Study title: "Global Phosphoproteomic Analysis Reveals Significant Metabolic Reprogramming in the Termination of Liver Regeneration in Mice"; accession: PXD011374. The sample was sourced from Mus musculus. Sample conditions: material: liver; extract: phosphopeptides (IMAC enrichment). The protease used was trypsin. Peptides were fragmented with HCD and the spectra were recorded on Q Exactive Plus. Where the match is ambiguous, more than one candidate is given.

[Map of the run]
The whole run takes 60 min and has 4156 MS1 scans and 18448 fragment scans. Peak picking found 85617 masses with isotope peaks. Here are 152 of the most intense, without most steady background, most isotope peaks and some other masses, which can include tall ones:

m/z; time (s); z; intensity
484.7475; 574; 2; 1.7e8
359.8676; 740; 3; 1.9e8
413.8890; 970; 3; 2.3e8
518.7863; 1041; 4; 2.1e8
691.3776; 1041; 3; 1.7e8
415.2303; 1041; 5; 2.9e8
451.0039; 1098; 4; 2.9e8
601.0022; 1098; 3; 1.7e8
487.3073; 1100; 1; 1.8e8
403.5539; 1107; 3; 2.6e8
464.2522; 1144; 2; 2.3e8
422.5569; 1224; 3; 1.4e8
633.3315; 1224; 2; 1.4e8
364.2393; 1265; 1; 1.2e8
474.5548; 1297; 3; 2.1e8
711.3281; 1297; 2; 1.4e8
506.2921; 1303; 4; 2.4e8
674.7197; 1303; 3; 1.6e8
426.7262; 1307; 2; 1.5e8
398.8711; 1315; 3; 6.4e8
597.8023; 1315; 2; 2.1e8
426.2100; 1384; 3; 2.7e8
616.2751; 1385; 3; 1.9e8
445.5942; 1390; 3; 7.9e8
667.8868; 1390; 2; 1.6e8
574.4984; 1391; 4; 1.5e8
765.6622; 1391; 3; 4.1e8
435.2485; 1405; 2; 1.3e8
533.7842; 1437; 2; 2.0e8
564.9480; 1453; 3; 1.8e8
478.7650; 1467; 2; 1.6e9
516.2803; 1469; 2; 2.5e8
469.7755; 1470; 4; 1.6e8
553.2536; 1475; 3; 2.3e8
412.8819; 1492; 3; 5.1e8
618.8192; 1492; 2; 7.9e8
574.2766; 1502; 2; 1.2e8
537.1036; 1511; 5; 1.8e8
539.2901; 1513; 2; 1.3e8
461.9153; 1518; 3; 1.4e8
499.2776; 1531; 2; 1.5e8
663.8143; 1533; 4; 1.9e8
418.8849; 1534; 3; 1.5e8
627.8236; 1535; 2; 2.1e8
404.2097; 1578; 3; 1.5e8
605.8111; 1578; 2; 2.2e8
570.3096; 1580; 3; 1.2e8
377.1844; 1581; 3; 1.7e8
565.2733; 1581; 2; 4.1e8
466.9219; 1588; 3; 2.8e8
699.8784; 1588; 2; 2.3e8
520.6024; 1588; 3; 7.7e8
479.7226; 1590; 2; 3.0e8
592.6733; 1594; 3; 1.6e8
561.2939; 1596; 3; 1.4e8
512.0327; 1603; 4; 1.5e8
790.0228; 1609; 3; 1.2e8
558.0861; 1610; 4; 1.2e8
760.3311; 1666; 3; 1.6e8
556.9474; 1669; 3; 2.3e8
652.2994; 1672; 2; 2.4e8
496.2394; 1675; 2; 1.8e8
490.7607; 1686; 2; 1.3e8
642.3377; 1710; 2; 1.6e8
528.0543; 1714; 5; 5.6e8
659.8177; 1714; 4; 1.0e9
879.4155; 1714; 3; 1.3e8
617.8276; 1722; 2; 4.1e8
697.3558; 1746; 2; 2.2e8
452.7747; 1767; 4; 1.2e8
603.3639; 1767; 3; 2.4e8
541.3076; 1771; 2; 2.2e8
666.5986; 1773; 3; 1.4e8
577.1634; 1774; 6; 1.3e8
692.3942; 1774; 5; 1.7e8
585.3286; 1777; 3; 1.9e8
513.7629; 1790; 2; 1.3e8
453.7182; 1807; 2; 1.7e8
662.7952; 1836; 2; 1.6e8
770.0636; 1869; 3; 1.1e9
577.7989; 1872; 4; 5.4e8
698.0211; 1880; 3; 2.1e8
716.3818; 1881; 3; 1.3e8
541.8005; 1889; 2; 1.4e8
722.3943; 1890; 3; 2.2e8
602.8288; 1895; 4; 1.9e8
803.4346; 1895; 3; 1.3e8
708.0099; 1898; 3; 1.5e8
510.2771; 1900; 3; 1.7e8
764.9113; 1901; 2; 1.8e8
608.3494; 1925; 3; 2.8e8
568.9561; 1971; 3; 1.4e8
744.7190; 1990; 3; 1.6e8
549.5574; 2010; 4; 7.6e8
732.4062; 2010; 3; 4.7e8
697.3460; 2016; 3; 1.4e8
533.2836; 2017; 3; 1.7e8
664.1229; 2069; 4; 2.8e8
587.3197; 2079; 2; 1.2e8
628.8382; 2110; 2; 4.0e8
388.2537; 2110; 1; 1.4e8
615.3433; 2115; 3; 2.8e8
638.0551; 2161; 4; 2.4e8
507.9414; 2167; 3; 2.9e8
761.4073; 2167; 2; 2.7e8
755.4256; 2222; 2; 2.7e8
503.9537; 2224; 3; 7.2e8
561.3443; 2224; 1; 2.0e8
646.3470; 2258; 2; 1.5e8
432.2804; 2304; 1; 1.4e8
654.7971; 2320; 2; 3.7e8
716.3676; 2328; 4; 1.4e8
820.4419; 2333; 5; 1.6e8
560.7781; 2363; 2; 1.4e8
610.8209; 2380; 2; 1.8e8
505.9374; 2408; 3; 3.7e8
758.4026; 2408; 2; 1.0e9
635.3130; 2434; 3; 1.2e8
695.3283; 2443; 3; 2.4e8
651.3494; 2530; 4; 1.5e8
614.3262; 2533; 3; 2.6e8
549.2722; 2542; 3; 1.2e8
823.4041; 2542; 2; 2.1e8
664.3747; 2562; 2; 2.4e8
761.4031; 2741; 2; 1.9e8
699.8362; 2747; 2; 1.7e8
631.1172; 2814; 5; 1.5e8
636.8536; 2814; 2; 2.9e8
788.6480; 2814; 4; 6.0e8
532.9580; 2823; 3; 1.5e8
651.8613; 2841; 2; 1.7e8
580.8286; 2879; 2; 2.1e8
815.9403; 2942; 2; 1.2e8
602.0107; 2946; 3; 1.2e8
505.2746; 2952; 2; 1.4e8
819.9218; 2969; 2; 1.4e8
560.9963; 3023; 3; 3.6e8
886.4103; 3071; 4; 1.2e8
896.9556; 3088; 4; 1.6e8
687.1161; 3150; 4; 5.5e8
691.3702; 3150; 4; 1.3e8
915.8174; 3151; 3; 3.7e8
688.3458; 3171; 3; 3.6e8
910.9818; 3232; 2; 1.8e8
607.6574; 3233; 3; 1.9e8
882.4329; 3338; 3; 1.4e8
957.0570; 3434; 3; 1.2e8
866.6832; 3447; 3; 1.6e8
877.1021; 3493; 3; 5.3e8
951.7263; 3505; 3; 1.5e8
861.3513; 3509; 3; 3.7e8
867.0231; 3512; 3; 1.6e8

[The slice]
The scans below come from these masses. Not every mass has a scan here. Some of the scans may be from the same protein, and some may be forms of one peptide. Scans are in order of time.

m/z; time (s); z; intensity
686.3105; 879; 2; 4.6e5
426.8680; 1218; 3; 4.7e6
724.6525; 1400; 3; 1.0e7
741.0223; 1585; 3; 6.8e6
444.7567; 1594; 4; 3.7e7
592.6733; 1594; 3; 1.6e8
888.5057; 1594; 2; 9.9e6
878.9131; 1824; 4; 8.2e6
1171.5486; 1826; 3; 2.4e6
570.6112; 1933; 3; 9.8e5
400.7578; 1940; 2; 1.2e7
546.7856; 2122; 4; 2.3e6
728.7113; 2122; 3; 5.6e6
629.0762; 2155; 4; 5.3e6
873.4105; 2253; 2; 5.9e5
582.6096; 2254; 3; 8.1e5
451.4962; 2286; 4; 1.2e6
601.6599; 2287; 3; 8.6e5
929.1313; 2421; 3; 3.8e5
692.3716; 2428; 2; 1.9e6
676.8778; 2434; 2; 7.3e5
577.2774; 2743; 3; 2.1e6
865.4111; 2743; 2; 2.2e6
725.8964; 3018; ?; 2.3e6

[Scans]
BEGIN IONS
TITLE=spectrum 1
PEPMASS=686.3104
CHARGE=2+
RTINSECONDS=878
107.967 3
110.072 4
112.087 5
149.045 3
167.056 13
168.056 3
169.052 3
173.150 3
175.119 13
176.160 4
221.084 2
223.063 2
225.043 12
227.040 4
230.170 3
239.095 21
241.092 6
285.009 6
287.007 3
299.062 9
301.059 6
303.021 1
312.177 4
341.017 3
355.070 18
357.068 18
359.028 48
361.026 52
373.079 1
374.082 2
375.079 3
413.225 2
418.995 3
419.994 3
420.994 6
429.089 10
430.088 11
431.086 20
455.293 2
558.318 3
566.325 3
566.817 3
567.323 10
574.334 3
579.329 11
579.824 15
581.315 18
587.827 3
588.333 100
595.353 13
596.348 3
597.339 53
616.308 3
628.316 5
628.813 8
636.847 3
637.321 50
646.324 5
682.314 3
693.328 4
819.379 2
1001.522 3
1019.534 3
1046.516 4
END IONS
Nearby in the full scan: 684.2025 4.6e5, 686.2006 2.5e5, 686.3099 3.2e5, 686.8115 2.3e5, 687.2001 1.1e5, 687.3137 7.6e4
Fragment ions: -
Top hit: unidentified

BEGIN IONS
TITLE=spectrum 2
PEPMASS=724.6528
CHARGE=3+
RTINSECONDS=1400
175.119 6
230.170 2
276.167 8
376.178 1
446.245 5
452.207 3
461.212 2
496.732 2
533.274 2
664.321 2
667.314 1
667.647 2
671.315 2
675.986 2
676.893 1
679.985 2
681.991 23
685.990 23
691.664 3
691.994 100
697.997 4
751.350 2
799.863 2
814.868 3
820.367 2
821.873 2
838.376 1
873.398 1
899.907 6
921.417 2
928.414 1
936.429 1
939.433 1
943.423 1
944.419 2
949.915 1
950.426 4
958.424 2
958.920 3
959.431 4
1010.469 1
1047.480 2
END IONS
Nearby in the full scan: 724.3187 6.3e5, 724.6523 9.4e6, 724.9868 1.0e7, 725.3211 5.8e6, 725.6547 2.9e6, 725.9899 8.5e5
Fragment ions:
y(1): 175.119
y(2): 276.167
b(2): 446.245
b(3): 533.274
b(4): 664.321
b(5): 751.350
b(6): 838.376
b(7): 939.433
b(8): 1010.469
b(14)(2+): 821.873
y(16)-H3PO4(2+): 814.868
b(6)-H2O: 820.367
b(7)-H2O: 921.417
b(16)-H3PO4(2+): 899.907
b(17)-H3PO4(2+): 950.426
parent-H3PO4(3+): 691.994
intact tag: 230.170
Top hit: (tmt)-TDSMSSTASSTSNRSS(ph)TR
Probability: 40%
Alternative assignments: (tmt)-TDSMSSTASSTSNRS(ph)STR (prob. 15%); (tmt)-TDSMSSTAS(ph)STSNRSSTR (prob. 10%); (tmt)-TDSMSSTASSTS(ph)NRSSTR (prob. 10%); another sequence or form (prob. 25%)

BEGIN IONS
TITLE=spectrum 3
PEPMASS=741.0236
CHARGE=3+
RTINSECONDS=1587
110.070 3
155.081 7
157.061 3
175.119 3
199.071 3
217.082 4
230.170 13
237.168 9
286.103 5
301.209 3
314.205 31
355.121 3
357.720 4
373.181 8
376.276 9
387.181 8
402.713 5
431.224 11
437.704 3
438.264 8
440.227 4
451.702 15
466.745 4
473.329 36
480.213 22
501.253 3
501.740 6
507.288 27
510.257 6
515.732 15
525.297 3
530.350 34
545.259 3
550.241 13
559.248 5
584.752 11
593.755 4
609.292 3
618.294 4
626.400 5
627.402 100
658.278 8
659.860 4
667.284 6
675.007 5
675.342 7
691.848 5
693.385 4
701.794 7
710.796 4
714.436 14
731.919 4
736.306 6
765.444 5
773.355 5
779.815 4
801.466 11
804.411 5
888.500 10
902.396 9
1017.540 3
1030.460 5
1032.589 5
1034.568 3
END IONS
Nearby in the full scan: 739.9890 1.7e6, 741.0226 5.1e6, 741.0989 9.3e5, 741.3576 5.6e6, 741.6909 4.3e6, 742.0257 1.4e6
Fragment ions:
y(1): 376.276
y(2): 473.329
y(2)(2+): 237.168
y(3): 530.350
y(4): 627.402
y(4)(2+): 314.205
y(5): 714.436
y(5)(2+): 357.720
y(6): 801.466
y(7): 888.500
y(8): 1017.540
b(1): 301.209
b(2): 438.264
b(5): 773.355
b(5)(2+): 387.181
b(6): 902.396
b(6)(2+): 451.702
b(7)(2+): 480.213
b(8): 1030.460
b(8)(2+): 515.732
b(9)(2+): 559.248
b(11)(2+): 667.284
b(12)(2+): 710.796
b(3)-H3PO4: 507.288
b(6)-H3PO4(2+): 402.713
b(7)-H3PO4(2+): 431.224
b(8)-H3PO4(2+): 466.745
b(9)-H3PO4(2+): 510.257
b(9)-H2O(2+): 550.241
b(10)-H2O(2+): 593.755
b(11)-H3PO4(2+): 618.294
b(11)-H2O(2+): 658.278
b(12)-H2O(2+): 701.794
internal-PG: 155.081
internal-SE-H2O: 199.071
internal-SE: 217.082
immonium H: 110.070
intact tag: 230.170
Top hit: (tmt)-AHS(ph)PAEGASSESSSPGPK(tmt)
Probability: 99%

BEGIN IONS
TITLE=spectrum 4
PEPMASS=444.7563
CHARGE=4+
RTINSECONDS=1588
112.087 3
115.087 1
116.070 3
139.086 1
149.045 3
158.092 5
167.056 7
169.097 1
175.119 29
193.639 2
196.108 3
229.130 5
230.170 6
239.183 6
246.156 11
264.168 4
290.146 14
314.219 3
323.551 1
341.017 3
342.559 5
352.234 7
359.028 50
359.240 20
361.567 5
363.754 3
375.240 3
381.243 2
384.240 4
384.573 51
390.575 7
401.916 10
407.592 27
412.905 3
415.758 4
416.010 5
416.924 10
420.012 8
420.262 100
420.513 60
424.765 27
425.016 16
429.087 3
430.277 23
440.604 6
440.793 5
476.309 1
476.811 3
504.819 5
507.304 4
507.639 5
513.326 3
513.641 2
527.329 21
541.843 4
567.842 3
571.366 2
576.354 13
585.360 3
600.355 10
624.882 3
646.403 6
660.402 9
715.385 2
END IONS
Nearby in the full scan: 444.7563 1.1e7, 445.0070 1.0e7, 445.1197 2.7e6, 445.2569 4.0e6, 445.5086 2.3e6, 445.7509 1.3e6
Fragment ions:
y(1): 175.119
y(2): 246.156
y(3): 359.240
y(4): 430.277
y(5): 527.329
y(5)(2+): 264.168
b(1)(2+): 193.639
b(5)(3+): 323.551
b(6)(3+): 342.559
b(7)(2+): 541.843
b(7)(3+): 361.567
y(1)-NH3: 158.092
y(2)-NH3: 229.130
b(2)-NH3(2+): 363.754
b(4)-NH3(2+): 440.793
b(5)-NH3(2+): 476.309
b(6)-NH3(2+): 504.819
b(8)-H3PO4(2+): 576.354
b(9)-H3PO4(2+): 624.882
b(10)-H3PO4(2+): 660.402
parent-H3PO4(4+): 420.262
internal-PA: 169.097
immonium R-NH3: 112.087
intact tag: 230.170
parent-H3PO4(4+)+i: 420.513
Top hit: (tmt)-RK(tmt)PGAGGS(ph)PALAR
Probability: 99%

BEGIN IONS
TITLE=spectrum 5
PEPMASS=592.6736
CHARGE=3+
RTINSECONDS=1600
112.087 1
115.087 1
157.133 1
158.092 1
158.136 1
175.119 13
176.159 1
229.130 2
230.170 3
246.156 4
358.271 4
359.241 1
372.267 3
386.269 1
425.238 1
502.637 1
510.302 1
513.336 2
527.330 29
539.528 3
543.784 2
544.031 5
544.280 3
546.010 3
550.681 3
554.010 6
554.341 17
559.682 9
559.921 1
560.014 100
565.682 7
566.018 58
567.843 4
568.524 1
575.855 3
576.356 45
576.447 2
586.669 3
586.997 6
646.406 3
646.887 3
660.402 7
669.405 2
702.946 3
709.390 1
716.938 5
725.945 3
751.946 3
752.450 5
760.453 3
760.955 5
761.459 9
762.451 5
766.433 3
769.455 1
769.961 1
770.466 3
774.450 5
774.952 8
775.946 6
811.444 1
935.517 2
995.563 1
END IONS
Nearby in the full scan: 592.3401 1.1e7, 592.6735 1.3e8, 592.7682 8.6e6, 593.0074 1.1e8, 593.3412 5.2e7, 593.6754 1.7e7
Same neutral mass as scan 4, in a different charge state and at about the same time. The peaks in common include scan 4's y(1), y(2), y(3) and y(5).
Fragment ions:
y(1): 175.119
y(2): 246.156
y(3): 359.241
y(5): 527.330
b(1): 386.269
b(2)(2+): 372.267
b(6)(2+): 513.336
b(10)(2+): 709.390
y(1)-NH3: 158.092
y(2)-NH3: 229.130
y(5)-NH3: 510.302
y(11)-H3PO4: 935.517
y(12)-H3PO4(2+): 646.887
b(8)-H3PO4(2+): 576.356
b(10)-H3PO4(2+): 660.402
b(11)-H3PO4(2+): 716.938
a(1): 358.271
parent-H3PO4(3+): 560.014
parent-H2O(3+): 586.669
parent-NH3(3+): 586.997
immonium R-NH3: 112.087
intact tag: 230.170
Top hit: (tmt)-RK(tmt)PGAGGS(ph)PALAR
Probability: 99%

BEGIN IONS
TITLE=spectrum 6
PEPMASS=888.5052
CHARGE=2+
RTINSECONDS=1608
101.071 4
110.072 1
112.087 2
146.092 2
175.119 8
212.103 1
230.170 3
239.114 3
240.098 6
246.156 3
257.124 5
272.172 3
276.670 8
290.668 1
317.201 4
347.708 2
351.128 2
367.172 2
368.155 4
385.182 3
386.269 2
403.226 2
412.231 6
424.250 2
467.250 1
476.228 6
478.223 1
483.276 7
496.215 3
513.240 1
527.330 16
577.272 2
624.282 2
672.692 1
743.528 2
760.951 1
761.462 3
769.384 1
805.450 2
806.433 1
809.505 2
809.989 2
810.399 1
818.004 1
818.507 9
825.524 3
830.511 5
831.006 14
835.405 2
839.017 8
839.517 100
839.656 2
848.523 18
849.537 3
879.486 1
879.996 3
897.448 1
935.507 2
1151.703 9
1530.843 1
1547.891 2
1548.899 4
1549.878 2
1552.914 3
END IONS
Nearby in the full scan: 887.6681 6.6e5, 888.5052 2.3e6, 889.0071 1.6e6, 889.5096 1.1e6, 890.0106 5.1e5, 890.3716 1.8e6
The same neutral mass as scan 4, in a different charge state and at about the same time. The peaks in common include that scan's y(1), y(2) and y(5).
Fragment ions:
y(1): 175.119
y(2): 246.156
y(5): 527.330
b(1): 386.269
b(2): 743.528
b(11): 1530.843
y(7)-H2O(2+): 367.172
y(11)-H3PO4: 935.507
b(8)-H3PO4: 1151.703
parent-H3PO4(2+): 839.517
parent-NH3(2+): 879.996
immonium R-NH3: 112.087
intact tag: 230.170
Top hit: (tmt)-RK(tmt)PGAGGS(ph)PALAR
Probability: 90%

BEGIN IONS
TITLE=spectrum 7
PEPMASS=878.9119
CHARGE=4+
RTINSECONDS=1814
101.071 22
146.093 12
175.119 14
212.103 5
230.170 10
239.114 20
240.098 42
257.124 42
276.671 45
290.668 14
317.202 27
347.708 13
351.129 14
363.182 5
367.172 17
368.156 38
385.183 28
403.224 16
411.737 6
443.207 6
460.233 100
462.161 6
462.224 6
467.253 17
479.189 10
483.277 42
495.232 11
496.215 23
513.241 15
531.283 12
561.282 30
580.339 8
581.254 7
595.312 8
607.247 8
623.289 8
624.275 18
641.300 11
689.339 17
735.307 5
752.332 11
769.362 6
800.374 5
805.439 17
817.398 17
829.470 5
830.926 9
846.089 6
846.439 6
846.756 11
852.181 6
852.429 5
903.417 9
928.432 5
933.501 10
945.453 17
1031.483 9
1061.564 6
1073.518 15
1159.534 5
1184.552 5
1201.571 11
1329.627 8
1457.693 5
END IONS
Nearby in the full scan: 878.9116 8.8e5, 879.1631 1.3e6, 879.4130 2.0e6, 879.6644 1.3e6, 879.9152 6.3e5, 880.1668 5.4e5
Fragment ions:
y(1): 175.119
y(3): 363.182
y(4): 460.233
y(5): 561.282
y(6): 689.339
y(7): 817.398
y(8): 945.453
y(9): 1073.518
y(10): 1201.571
y(11): 1329.627
y(12): 1457.693
b(1): 317.202
b(3): 581.254
b(6): 903.417
b(7): 1031.483
b(8): 1159.534
y(4)-NH3: 443.207
y(7)-NH3: 800.374
y(8)-NH3: 928.432
y(10)-NH3: 1184.552
b(3)-H3PO4: 483.277
b(6)-H3PO4: 805.439
b(7)-H3PO4: 933.501
b(8)-H3PO4: 1061.564
internal-QQ: 257.124
internal-QQQ: 385.183
internal-QQQQ: 513.241
immonium Q: 101.071
intact tag: 230.170
Top hit: (tmt)-SPS(ph)PPQQQQQQQQQQQQQQQQQTPGMR
Probability: 98%

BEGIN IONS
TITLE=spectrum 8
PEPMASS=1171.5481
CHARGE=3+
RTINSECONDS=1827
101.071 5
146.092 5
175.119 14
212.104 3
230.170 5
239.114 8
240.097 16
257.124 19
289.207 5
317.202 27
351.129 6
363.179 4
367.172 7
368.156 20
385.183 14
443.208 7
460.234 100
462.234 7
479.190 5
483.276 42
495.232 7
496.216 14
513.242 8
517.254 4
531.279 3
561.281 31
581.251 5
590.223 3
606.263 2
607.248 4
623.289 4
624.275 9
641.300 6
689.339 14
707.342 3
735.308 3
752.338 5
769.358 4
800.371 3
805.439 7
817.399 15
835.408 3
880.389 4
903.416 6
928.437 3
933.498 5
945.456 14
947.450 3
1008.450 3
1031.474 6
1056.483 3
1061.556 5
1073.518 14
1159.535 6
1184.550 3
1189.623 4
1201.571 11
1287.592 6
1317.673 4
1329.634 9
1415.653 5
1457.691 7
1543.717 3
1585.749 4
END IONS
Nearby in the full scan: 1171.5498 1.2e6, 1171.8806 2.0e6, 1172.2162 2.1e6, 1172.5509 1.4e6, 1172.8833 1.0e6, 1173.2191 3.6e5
The same neutral mass as scan 7, in a different charge state and at about the same time. Recurring here: that scan's y(5), y(6), y(7), y(8), y(9), y(10), y(11) and y(12).
Fragment ions:
y(1): 175.119
y(3): 363.179
y(4): 460.234
y(5): 561.281
y(6): 689.339
y(7): 817.399
y(8): 945.456
y(9): 1073.518
y(10): 1201.571
y(11): 1329.634
y(12): 1457.691
y(13): 1585.749
b(1): 317.202
b(3): 581.251
b(6): 903.416
b(7): 1031.474
b(8): 1159.535
b(9): 1287.592
b(10): 1415.653
b(11): 1543.717
y(4)-NH3: 443.208
y(7)-NH3: 800.371
y(8)-NH3: 928.437
y(9)-NH3: 1056.483
y(10)-NH3: 1184.550
b(3)-H3PO4: 483.276
b(6)-H3PO4: 805.439
b(7)-H3PO4: 933.498
b(8)-H3PO4: 1061.556
b(9)-H3PO4: 1189.623
b(10)-H3PO4: 1317.673
a(1): 289.207
internal-QQ: 257.124
internal-QQQ: 385.183
internal-QQQQ: 513.242
internal-PPQQQQ: 707.342
immonium Q: 101.071
intact tag: 230.170
Top hit: (tmt)-SPS(ph)PPQQQQQQQQQQQQQQQQQTPGMR
Probability: 99%

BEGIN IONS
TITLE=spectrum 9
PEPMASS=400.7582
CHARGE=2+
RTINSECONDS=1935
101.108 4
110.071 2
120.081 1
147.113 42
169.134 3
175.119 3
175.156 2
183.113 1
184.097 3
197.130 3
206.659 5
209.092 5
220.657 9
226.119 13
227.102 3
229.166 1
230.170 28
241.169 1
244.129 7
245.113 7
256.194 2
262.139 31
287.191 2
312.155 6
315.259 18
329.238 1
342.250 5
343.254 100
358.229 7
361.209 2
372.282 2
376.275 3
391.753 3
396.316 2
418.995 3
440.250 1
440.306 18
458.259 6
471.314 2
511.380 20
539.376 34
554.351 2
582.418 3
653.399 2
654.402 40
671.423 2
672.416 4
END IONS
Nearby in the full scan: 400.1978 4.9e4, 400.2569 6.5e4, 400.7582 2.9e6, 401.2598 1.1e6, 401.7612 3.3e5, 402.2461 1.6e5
Fragment ions: -
Top hit: no peptide assigned

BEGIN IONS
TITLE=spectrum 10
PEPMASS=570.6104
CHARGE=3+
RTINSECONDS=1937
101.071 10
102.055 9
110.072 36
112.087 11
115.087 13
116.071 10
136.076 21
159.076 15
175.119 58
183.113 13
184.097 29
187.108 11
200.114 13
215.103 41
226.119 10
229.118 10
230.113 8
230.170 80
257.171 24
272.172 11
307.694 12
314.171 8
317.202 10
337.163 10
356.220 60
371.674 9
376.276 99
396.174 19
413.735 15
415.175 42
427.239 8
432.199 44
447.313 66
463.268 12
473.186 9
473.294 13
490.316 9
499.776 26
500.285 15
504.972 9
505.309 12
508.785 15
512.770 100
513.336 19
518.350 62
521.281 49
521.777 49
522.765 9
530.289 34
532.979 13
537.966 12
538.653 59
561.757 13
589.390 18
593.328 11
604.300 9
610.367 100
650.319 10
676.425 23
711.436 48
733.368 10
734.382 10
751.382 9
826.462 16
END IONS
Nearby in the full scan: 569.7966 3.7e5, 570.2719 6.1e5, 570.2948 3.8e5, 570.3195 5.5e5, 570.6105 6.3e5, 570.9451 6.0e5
Fragment ions:
y(1): 376.276
y(2): 447.313
y(3): 518.350
y(4): 589.390
y(5): 676.425
b(1): 317.202
b(4)-H3PO4: 604.300
intact tag: 230.170
Top hit: (tmt)-SMS(ph)SSSSASAAAK(tmt)
Probability: 40%
Alternative assignments: (tmt)-SMSS(ph)SSSASAAAK(tmt) (prob. 25%); (tmt)-SMSSS(ph)SSASAAAK(tmt) (prob. 15%); (tmt)-SMSSSS(ph)SASAAAK(tmt) (prob. 10%)

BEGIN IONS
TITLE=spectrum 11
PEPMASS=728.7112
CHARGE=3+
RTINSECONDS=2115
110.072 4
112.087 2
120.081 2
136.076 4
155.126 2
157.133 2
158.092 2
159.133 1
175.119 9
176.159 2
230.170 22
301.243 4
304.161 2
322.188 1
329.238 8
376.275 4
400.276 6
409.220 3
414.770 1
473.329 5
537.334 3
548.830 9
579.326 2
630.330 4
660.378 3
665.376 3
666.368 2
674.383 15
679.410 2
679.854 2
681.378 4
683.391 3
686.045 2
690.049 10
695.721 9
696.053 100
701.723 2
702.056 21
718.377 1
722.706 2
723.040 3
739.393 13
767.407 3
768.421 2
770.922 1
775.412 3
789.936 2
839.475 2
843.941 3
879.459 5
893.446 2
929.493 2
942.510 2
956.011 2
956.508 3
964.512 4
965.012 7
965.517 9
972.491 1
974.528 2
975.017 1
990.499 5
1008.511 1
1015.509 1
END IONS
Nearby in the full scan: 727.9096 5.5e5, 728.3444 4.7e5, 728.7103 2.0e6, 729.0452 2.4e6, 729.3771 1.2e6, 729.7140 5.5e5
Fragment ions:
y(1): 175.119
y(2): 322.188
y(3): 409.220
y(5): 579.326
y(7): 767.407
b(1): 329.238
b(2): 400.276
b(3): 537.334
b(5): 739.393
b(6)(2+): 548.830
y(1)-NH3: 158.092
y(9)-H3PO4: 893.446
y(10)-H3PO4: 990.499
y(11)-H3PO4(2+): 674.383
y(13)-H3PO4(2+): 775.412
y(14)-H3PO4(2+): 843.941
b(9)-H3PO4(2+): 660.378
b(12)-H3PO4(2+): 789.936
b(13)-H3PO4(2+): 839.475
b(13)-H2O(2+): 879.459
a(1): 301.243
parent-H3PO4(3+): 696.053
parent-H2O(3+): 722.706
parent-NH3(3+): 723.040
immonium H: 110.072
immonium R-NH3: 112.087
immonium F: 120.081
intact tag: 230.170
Top hit: (tmt)-VAHSDK(tmt)PGS(ph)TSAVSFR
Probability: 98%

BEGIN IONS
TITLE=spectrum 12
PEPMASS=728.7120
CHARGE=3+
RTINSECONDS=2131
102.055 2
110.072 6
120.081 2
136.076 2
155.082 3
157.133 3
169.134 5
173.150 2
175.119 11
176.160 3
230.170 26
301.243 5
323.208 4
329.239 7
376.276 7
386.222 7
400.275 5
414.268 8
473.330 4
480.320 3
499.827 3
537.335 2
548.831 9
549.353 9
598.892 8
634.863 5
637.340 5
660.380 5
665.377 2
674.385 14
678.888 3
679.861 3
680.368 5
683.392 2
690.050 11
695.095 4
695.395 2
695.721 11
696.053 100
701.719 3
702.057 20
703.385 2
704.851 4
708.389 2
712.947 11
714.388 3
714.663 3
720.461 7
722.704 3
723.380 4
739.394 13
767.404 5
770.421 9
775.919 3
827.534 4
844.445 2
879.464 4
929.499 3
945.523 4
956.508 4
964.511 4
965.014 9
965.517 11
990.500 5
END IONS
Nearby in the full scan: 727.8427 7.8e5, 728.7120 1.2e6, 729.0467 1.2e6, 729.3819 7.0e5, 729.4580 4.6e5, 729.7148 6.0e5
The same precursor as scan 11 and at about the same time. Recurring here: that scan's b(1), b(2), b(3), b(5), b(6)(2+), y(1) and y(7).
Fragment ions:
y(1): 175.119
y(7): 767.404
b(1): 329.239
b(2): 400.275
b(3): 537.335
b(5): 739.394
b(6)(2+): 548.831
y(10)-H3PO4: 990.500
y(11)-H3PO4(2+): 674.385
b(9)-H3PO4(2+): 660.380
a(1): 301.243
parent-H3PO4(3+): 696.053
parent-H2O(3+): 722.704
internal-PG: 155.082
immonium H: 110.072
immonium F: 120.081
intact tag: 230.170
Top hit: (tmt)-VAHSDK(tmt)PGS(ph)TSAVSFR
Probability: 90%

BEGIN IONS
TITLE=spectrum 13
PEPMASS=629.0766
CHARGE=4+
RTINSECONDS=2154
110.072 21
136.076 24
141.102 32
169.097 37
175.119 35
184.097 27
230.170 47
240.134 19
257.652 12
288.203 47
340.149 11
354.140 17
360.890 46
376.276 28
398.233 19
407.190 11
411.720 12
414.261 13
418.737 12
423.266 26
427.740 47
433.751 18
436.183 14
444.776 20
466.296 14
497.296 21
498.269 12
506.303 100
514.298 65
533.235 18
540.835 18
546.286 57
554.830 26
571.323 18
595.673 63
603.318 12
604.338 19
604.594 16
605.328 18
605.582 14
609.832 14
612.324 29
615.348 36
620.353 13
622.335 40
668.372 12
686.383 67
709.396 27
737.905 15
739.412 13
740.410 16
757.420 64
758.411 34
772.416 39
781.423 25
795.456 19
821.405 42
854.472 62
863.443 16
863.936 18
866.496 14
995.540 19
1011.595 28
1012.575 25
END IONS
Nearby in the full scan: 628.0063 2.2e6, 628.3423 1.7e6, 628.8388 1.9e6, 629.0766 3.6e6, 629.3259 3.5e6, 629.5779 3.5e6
Fragment ions:
y(1): 175.119
y(2): 288.203
y(4): 514.298
y(4)(2+): 257.652
y(5): 615.348
y(6): 686.383
y(7): 757.420
y(8): 854.472
y(8)(2+): 427.740
y(6)-H2O: 668.372
y(7)-H2O: 739.412
y(8)-H2O(2+): 418.737
b(4)-H3PO4(2+): 414.261
b(6)-H3PO4: 1011.595
b(6)-H3PO4(2+): 506.303
b(6)-H2O(2+): 546.286
b(7)-H3PO4(2+): 554.830
b(10)-H3PO4(2+): 709.396
b(11)-H3PO4(2+): 737.905
b(12)-H3PO4(2+): 781.423
b(12)-H2O(2+): 821.405
internal-PA-CO: 141.102
internal-PA: 169.097
internal-PAA: 240.134
internal-PPPD: 407.190
intact tag: 230.170
Top hit: (tmt)-GNK(tmt)S(ph)PSPPPDGSPAATPEIR
Probability: 70%
Alternative assignments: (tmt)-GNK(tmt)SPS(ph)PPPDGSPAATPEIR (prob. 30%)

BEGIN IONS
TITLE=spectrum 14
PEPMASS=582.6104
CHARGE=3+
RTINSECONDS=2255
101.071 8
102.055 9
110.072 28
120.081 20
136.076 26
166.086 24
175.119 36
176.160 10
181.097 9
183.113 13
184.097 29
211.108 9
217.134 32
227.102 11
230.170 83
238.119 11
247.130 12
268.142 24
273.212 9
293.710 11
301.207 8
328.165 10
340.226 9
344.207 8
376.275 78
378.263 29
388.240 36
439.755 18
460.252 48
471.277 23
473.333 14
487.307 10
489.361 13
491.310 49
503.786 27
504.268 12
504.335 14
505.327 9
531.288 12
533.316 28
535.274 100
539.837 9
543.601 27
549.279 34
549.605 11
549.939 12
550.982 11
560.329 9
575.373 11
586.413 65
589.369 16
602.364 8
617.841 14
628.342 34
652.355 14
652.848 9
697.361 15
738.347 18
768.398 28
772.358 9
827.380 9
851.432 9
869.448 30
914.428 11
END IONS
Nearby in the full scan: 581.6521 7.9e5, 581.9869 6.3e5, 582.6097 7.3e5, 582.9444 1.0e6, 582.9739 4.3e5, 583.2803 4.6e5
Fragment ions:
y(1): 175.119
y(4): 460.252
y(5): 531.288
y(6): 628.342
b(2): 388.240
b(3): 535.274
y(7)-H3PO4: 697.361
y(8)-H3PO4: 768.398
y(9)-H3PO4: 869.448
b(3)-CH4SO: 471.277
immonium F: 120.081
intact tag: 230.170
Top hit: (tmt)-SAM(ox)PFTAS(ph)PAPSTR
Probability: 98%

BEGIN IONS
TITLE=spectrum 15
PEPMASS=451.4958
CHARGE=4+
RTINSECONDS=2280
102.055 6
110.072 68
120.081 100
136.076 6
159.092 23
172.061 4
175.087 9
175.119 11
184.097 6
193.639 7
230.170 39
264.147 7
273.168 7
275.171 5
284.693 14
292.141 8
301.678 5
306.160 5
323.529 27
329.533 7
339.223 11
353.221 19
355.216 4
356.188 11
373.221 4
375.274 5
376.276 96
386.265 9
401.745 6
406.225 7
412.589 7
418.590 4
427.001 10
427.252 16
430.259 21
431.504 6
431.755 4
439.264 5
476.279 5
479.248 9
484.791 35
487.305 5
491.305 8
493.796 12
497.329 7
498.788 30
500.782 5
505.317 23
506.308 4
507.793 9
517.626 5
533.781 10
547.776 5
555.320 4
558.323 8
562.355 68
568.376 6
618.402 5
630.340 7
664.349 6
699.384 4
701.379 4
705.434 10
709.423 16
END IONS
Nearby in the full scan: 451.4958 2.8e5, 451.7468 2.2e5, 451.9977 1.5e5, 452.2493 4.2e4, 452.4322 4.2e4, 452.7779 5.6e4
Fragment ions:
y(1): 376.276
y(2): 562.355
y(3): 709.423
y(3)(2+): 355.216
y(6)(2+): 500.782
b(1)(2+): 193.639
b(6)(2+): 479.248
b(7)(2+): 547.776
y(2)-NH3(2+): 273.168
b(3)-H3PO4: 568.376
b(3)-H3PO4(2+): 284.693
b(4)-H3PO4: 705.434
b(4)-H3PO4(2+): 353.221
b(5)-H3PO4(2+): 401.745
b(6)-H3PO4(2+): 430.259
b(7)-H3PO4(2+): 498.788
parent-H3PO4(4+): 427.001
internal-HPG: 292.141
immonium H: 110.072
immonium F: 120.081
immonium W: 159.092
intact tag: 230.170
parent-H3PO4(4+)+i: 427.252
Top hit: (tmt)-RLS(ph)HPGHFWK(tmt)
Probability: 99%

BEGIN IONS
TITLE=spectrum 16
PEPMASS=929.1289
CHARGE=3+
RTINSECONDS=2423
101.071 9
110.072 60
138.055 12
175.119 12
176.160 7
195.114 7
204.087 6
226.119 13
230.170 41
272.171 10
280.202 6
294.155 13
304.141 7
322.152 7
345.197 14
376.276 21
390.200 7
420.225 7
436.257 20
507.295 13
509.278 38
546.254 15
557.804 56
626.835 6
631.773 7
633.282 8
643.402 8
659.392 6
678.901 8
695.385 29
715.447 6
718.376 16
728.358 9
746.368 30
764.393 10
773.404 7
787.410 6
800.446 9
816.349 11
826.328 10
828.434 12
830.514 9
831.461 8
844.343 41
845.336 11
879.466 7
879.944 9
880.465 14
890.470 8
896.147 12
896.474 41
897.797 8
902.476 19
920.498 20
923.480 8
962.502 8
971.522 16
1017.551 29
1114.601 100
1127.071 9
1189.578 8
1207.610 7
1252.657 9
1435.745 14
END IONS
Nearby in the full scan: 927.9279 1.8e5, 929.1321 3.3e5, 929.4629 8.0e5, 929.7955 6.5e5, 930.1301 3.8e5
Fragment ions:
y(1): 175.119
y(2): 272.171
y(6): 695.385
y(8): 920.498
y(9): 1017.551
y(9)(2+): 509.278
y(10): 1114.601
y(10)(2+): 557.804
y(13): 1435.745
y(13)(2+): 718.376
y(18)(2+): 971.522
b(1): 390.200
b(5): 844.343
y(22)-H2O(2+): 1189.578
b(3)-H3PO4: 546.254
b(4)-H3PO4: 633.282
b(5)-H3PO4: 746.368
b(10)-H3PO4: 1252.657
b(13)-H3PO4(2+): 787.410
a(5): 816.349
parent-H3PO4(3+): 896.474
internal-PP: 195.114
internal-PQ: 226.119
internal-PSH-H2O: 304.141
internal-PSH: 322.152
internal-PPPQ: 420.225
internal-PPIQ: 436.257
internal-PPIQA: 507.295
immonium Q: 101.071
immonium H: 110.072
intact tag: 230.170
Top hit: (tmt)-C(cam)SS(ph)SLPPIQAPSHPPPQPPTQPR
Probability: 70%
Alternative assignments: (tmt)-C(cam)S(ph)SSLPPIQAPSHPPPQPPTQPR (prob. 25%); (tmt)-C(cam)SSS(ph)LPPIQAPSHPPPQPPTQPR (prob. 5%)

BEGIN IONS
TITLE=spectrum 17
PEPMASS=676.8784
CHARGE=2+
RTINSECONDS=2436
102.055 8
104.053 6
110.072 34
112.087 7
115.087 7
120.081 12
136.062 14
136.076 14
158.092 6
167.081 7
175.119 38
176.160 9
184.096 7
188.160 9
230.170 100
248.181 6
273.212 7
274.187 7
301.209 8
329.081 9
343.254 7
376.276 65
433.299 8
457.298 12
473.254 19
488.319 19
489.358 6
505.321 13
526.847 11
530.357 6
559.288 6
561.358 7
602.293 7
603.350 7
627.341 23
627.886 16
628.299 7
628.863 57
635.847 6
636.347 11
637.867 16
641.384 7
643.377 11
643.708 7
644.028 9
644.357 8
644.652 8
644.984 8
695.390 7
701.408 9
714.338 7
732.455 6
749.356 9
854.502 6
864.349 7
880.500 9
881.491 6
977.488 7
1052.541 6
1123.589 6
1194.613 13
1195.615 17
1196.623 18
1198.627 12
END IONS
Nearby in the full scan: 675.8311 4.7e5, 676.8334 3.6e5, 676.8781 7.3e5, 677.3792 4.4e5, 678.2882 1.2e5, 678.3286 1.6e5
Fragment ions:
y(1): 376.276
y(2): 505.321
y(5): 880.500
y(7): 1052.541
b(1): 301.209
b(3): 473.254
b(4): 602.293
b(5): 749.356
b(7): 977.488
a(1): 273.212
immonium E: 102.055
immonium F: 120.081
intact tag: 230.170
Top hit: (tmt)-AGDEFVEK(tmt)
Probability: 99%

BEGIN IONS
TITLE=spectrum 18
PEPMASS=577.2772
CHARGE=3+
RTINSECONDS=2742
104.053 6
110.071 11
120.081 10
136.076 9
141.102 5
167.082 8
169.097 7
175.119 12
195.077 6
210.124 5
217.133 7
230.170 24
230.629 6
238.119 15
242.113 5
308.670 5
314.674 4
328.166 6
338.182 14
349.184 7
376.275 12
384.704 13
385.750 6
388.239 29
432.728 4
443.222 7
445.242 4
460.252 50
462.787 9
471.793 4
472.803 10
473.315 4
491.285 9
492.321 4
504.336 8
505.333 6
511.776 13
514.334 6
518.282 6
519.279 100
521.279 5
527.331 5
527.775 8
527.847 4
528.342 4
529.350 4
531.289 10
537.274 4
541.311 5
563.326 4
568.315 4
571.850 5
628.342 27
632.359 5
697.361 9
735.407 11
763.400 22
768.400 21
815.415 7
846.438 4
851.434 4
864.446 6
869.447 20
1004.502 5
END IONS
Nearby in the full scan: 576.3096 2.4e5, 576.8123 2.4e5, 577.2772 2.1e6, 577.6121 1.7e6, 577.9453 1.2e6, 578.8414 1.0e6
Against scan 14, this peptide measures about 16.00 Da lighter. The peaks in common include scan 14's b(2), y(1), y(4), y(5) and y(6). Shifted by that mass: scan 14's b(3) to 519.279.
Fragment ions:
y(1): 175.119
y(4): 460.252
y(4)(2+): 230.629
y(5): 531.289
y(6): 628.342
y(6)(2+): 314.674
b(2): 388.239
b(3): 519.279
b(5): 763.400
b(6): 864.446
y(4)-NH3: 443.222
y(7)-H3PO4: 697.361
y(7)-H3PO4(2+): 349.184
y(8)-H3PO4: 768.400
y(8)-H3PO4(2+): 384.704
y(9)-H3PO4: 869.447
b(6)-H2O: 846.438
b(8)-H3PO4: 1004.502
a(3): 491.285
a(5): 735.407
internal-PA-CO: 141.102
internal-PA: 169.097
immonium M: 104.053
immonium F: 120.081
intact tag: 230.170
Top hit: (tmt)-SAMPFTAS(ph)PAPSTR
Probability: 99%

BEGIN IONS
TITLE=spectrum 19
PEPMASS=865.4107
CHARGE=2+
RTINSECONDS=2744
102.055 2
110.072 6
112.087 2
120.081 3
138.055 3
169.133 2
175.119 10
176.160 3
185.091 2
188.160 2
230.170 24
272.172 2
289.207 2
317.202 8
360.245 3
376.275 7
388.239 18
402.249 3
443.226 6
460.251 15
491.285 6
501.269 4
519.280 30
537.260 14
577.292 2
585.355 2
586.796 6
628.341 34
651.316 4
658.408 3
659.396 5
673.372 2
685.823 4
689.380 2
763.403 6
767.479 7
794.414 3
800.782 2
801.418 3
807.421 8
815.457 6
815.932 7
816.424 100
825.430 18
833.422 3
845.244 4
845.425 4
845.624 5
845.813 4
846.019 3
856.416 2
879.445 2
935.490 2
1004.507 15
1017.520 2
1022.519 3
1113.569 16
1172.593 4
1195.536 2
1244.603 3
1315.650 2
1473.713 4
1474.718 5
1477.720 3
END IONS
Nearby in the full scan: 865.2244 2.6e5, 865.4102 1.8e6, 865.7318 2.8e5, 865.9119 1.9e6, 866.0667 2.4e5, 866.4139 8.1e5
The same neutral mass as scan 18, in a different charge state and at about the same time. Shared peaks include scan 18's b(2), b(3), b(5), y(1), y(4) and y(6).
Fragment ions:
y(1): 175.119
y(4): 460.251
y(6): 628.341
b(1): 317.202
b(2): 388.239
b(3): 519.280
b(5): 763.403
b(7): 935.490
y(4)-NH3: 443.226
y(11)-H3PO4: 1113.569
y(12)-H3PO4: 1244.603
y(13)-H3PO4: 1315.650
b(3)-H2O: 501.269
b(8)-H3PO4: 1004.507
b(10)-H3PO4: 1172.593
a(1): 289.207
a(2): 360.245
a(3): 491.285
parent-H3PO4(2+): 816.424
parent-H2O(2+): 856.416
internal-PS: 185.091
immonium R-NH3: 112.087
immonium F: 120.081
intact tag: 230.170
Top hit: (tmt)-SAMPFTAS(ph)PAPSTR
Probability: 98%

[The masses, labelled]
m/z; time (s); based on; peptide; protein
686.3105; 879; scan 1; no label; -
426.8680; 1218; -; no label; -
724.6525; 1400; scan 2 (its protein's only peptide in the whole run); (tmt)-TDSMSSTASSTSNRSS(ph)TR (only a guess); Pik3ap1, if the peptide is right (rests on one peptide)
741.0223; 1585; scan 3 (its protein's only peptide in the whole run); (tmt)-AHS(ph)PAEGASSESSSPGPK(tmt); Flcn (rests on one peptide)
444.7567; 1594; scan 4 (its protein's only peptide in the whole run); (tmt)-RK(tmt)PGAGGS(ph)PALAR; Map7d1 (rests on one peptide)
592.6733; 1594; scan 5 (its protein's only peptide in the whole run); (tmt)-RK(tmt)PGAGGS(ph)PALAR; Map7d1 (rests on one peptide)
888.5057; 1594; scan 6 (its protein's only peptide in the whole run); (tmt)-RK(tmt)PGAGGS(ph)PALAR; Map7d1 (rests on one peptide)
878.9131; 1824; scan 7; (tmt)-SPS(ph)PPQQQQQQQQQQQQQQQQQTPGMR; Arhgap17
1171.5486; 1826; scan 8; (tmt)-SPS(ph)PPQQQQQQQQQQQQQQQQQTPGMR; Arhgap17
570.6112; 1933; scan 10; (tmt)-SMS(ph)SSSSASAAAK(tmt) (site uncertain); Hadh
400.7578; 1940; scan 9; no label; -
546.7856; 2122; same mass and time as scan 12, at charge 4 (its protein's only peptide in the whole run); (tmt)-VAHSDK(tmt)PGS(ph)TSAVSFR; Vapa (rests on one peptide)
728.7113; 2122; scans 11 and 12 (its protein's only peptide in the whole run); (tmt)-VAHSDK(tmt)PGS(ph)TSAVSFR; Vapa (rests on one peptide)
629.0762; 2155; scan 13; (tmt)-GNK(tmt)S(ph)PSPPPDGSPAATPEIR (site uncertain); Bin1
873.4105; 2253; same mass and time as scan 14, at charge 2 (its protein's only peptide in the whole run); (tmt)-SAM(ox)PFTAS(ph)PAPSTR; Pdlim1 (rests on one peptide)
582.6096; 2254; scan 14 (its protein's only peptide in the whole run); (tmt)-SAM(ox)PFTAS(ph)PAPSTR; Pdlim1 (rests on one peptide)
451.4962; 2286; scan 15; (tmt)-RLS(ph)HPGHFWK(tmt); Ksr1 (or a close relative)
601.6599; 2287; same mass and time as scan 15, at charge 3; (tmt)-RLS(ph)HPGHFWK(tmt); Ksr1 (or a close relative)
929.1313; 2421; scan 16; (tmt)-C(cam)SS(ph)SLPPIQAPSHPPPQPPTQPR (site uncertain); Arhgap17
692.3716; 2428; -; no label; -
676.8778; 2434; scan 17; (tmt)-AGDEFVEK(tmt); Hadh
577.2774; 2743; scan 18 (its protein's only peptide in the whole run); (tmt)-SAMPFTAS(ph)PAPSTR; Pdlim1 (rests on one peptide)
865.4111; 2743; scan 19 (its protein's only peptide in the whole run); (tmt)-SAMPFTAS(ph)PAPSTR; Pdlim1 (rests on one peptide)
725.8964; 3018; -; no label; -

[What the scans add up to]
- Scans 7, 8 and 16: 2 peptides of Rho GTPase-activating protein 17 (Arhgap17, Q3UIA2). These scans cover residues 669-695 and 697-719 of its 846 residues.
- Scans 10 and 17: 2 peptides of Hydroxyacyl-coenzyme A dehydrogenase, mitochondrial (Hadh, Q61425). These scans cover residues 11-23 and 88-95 of its 314 residues.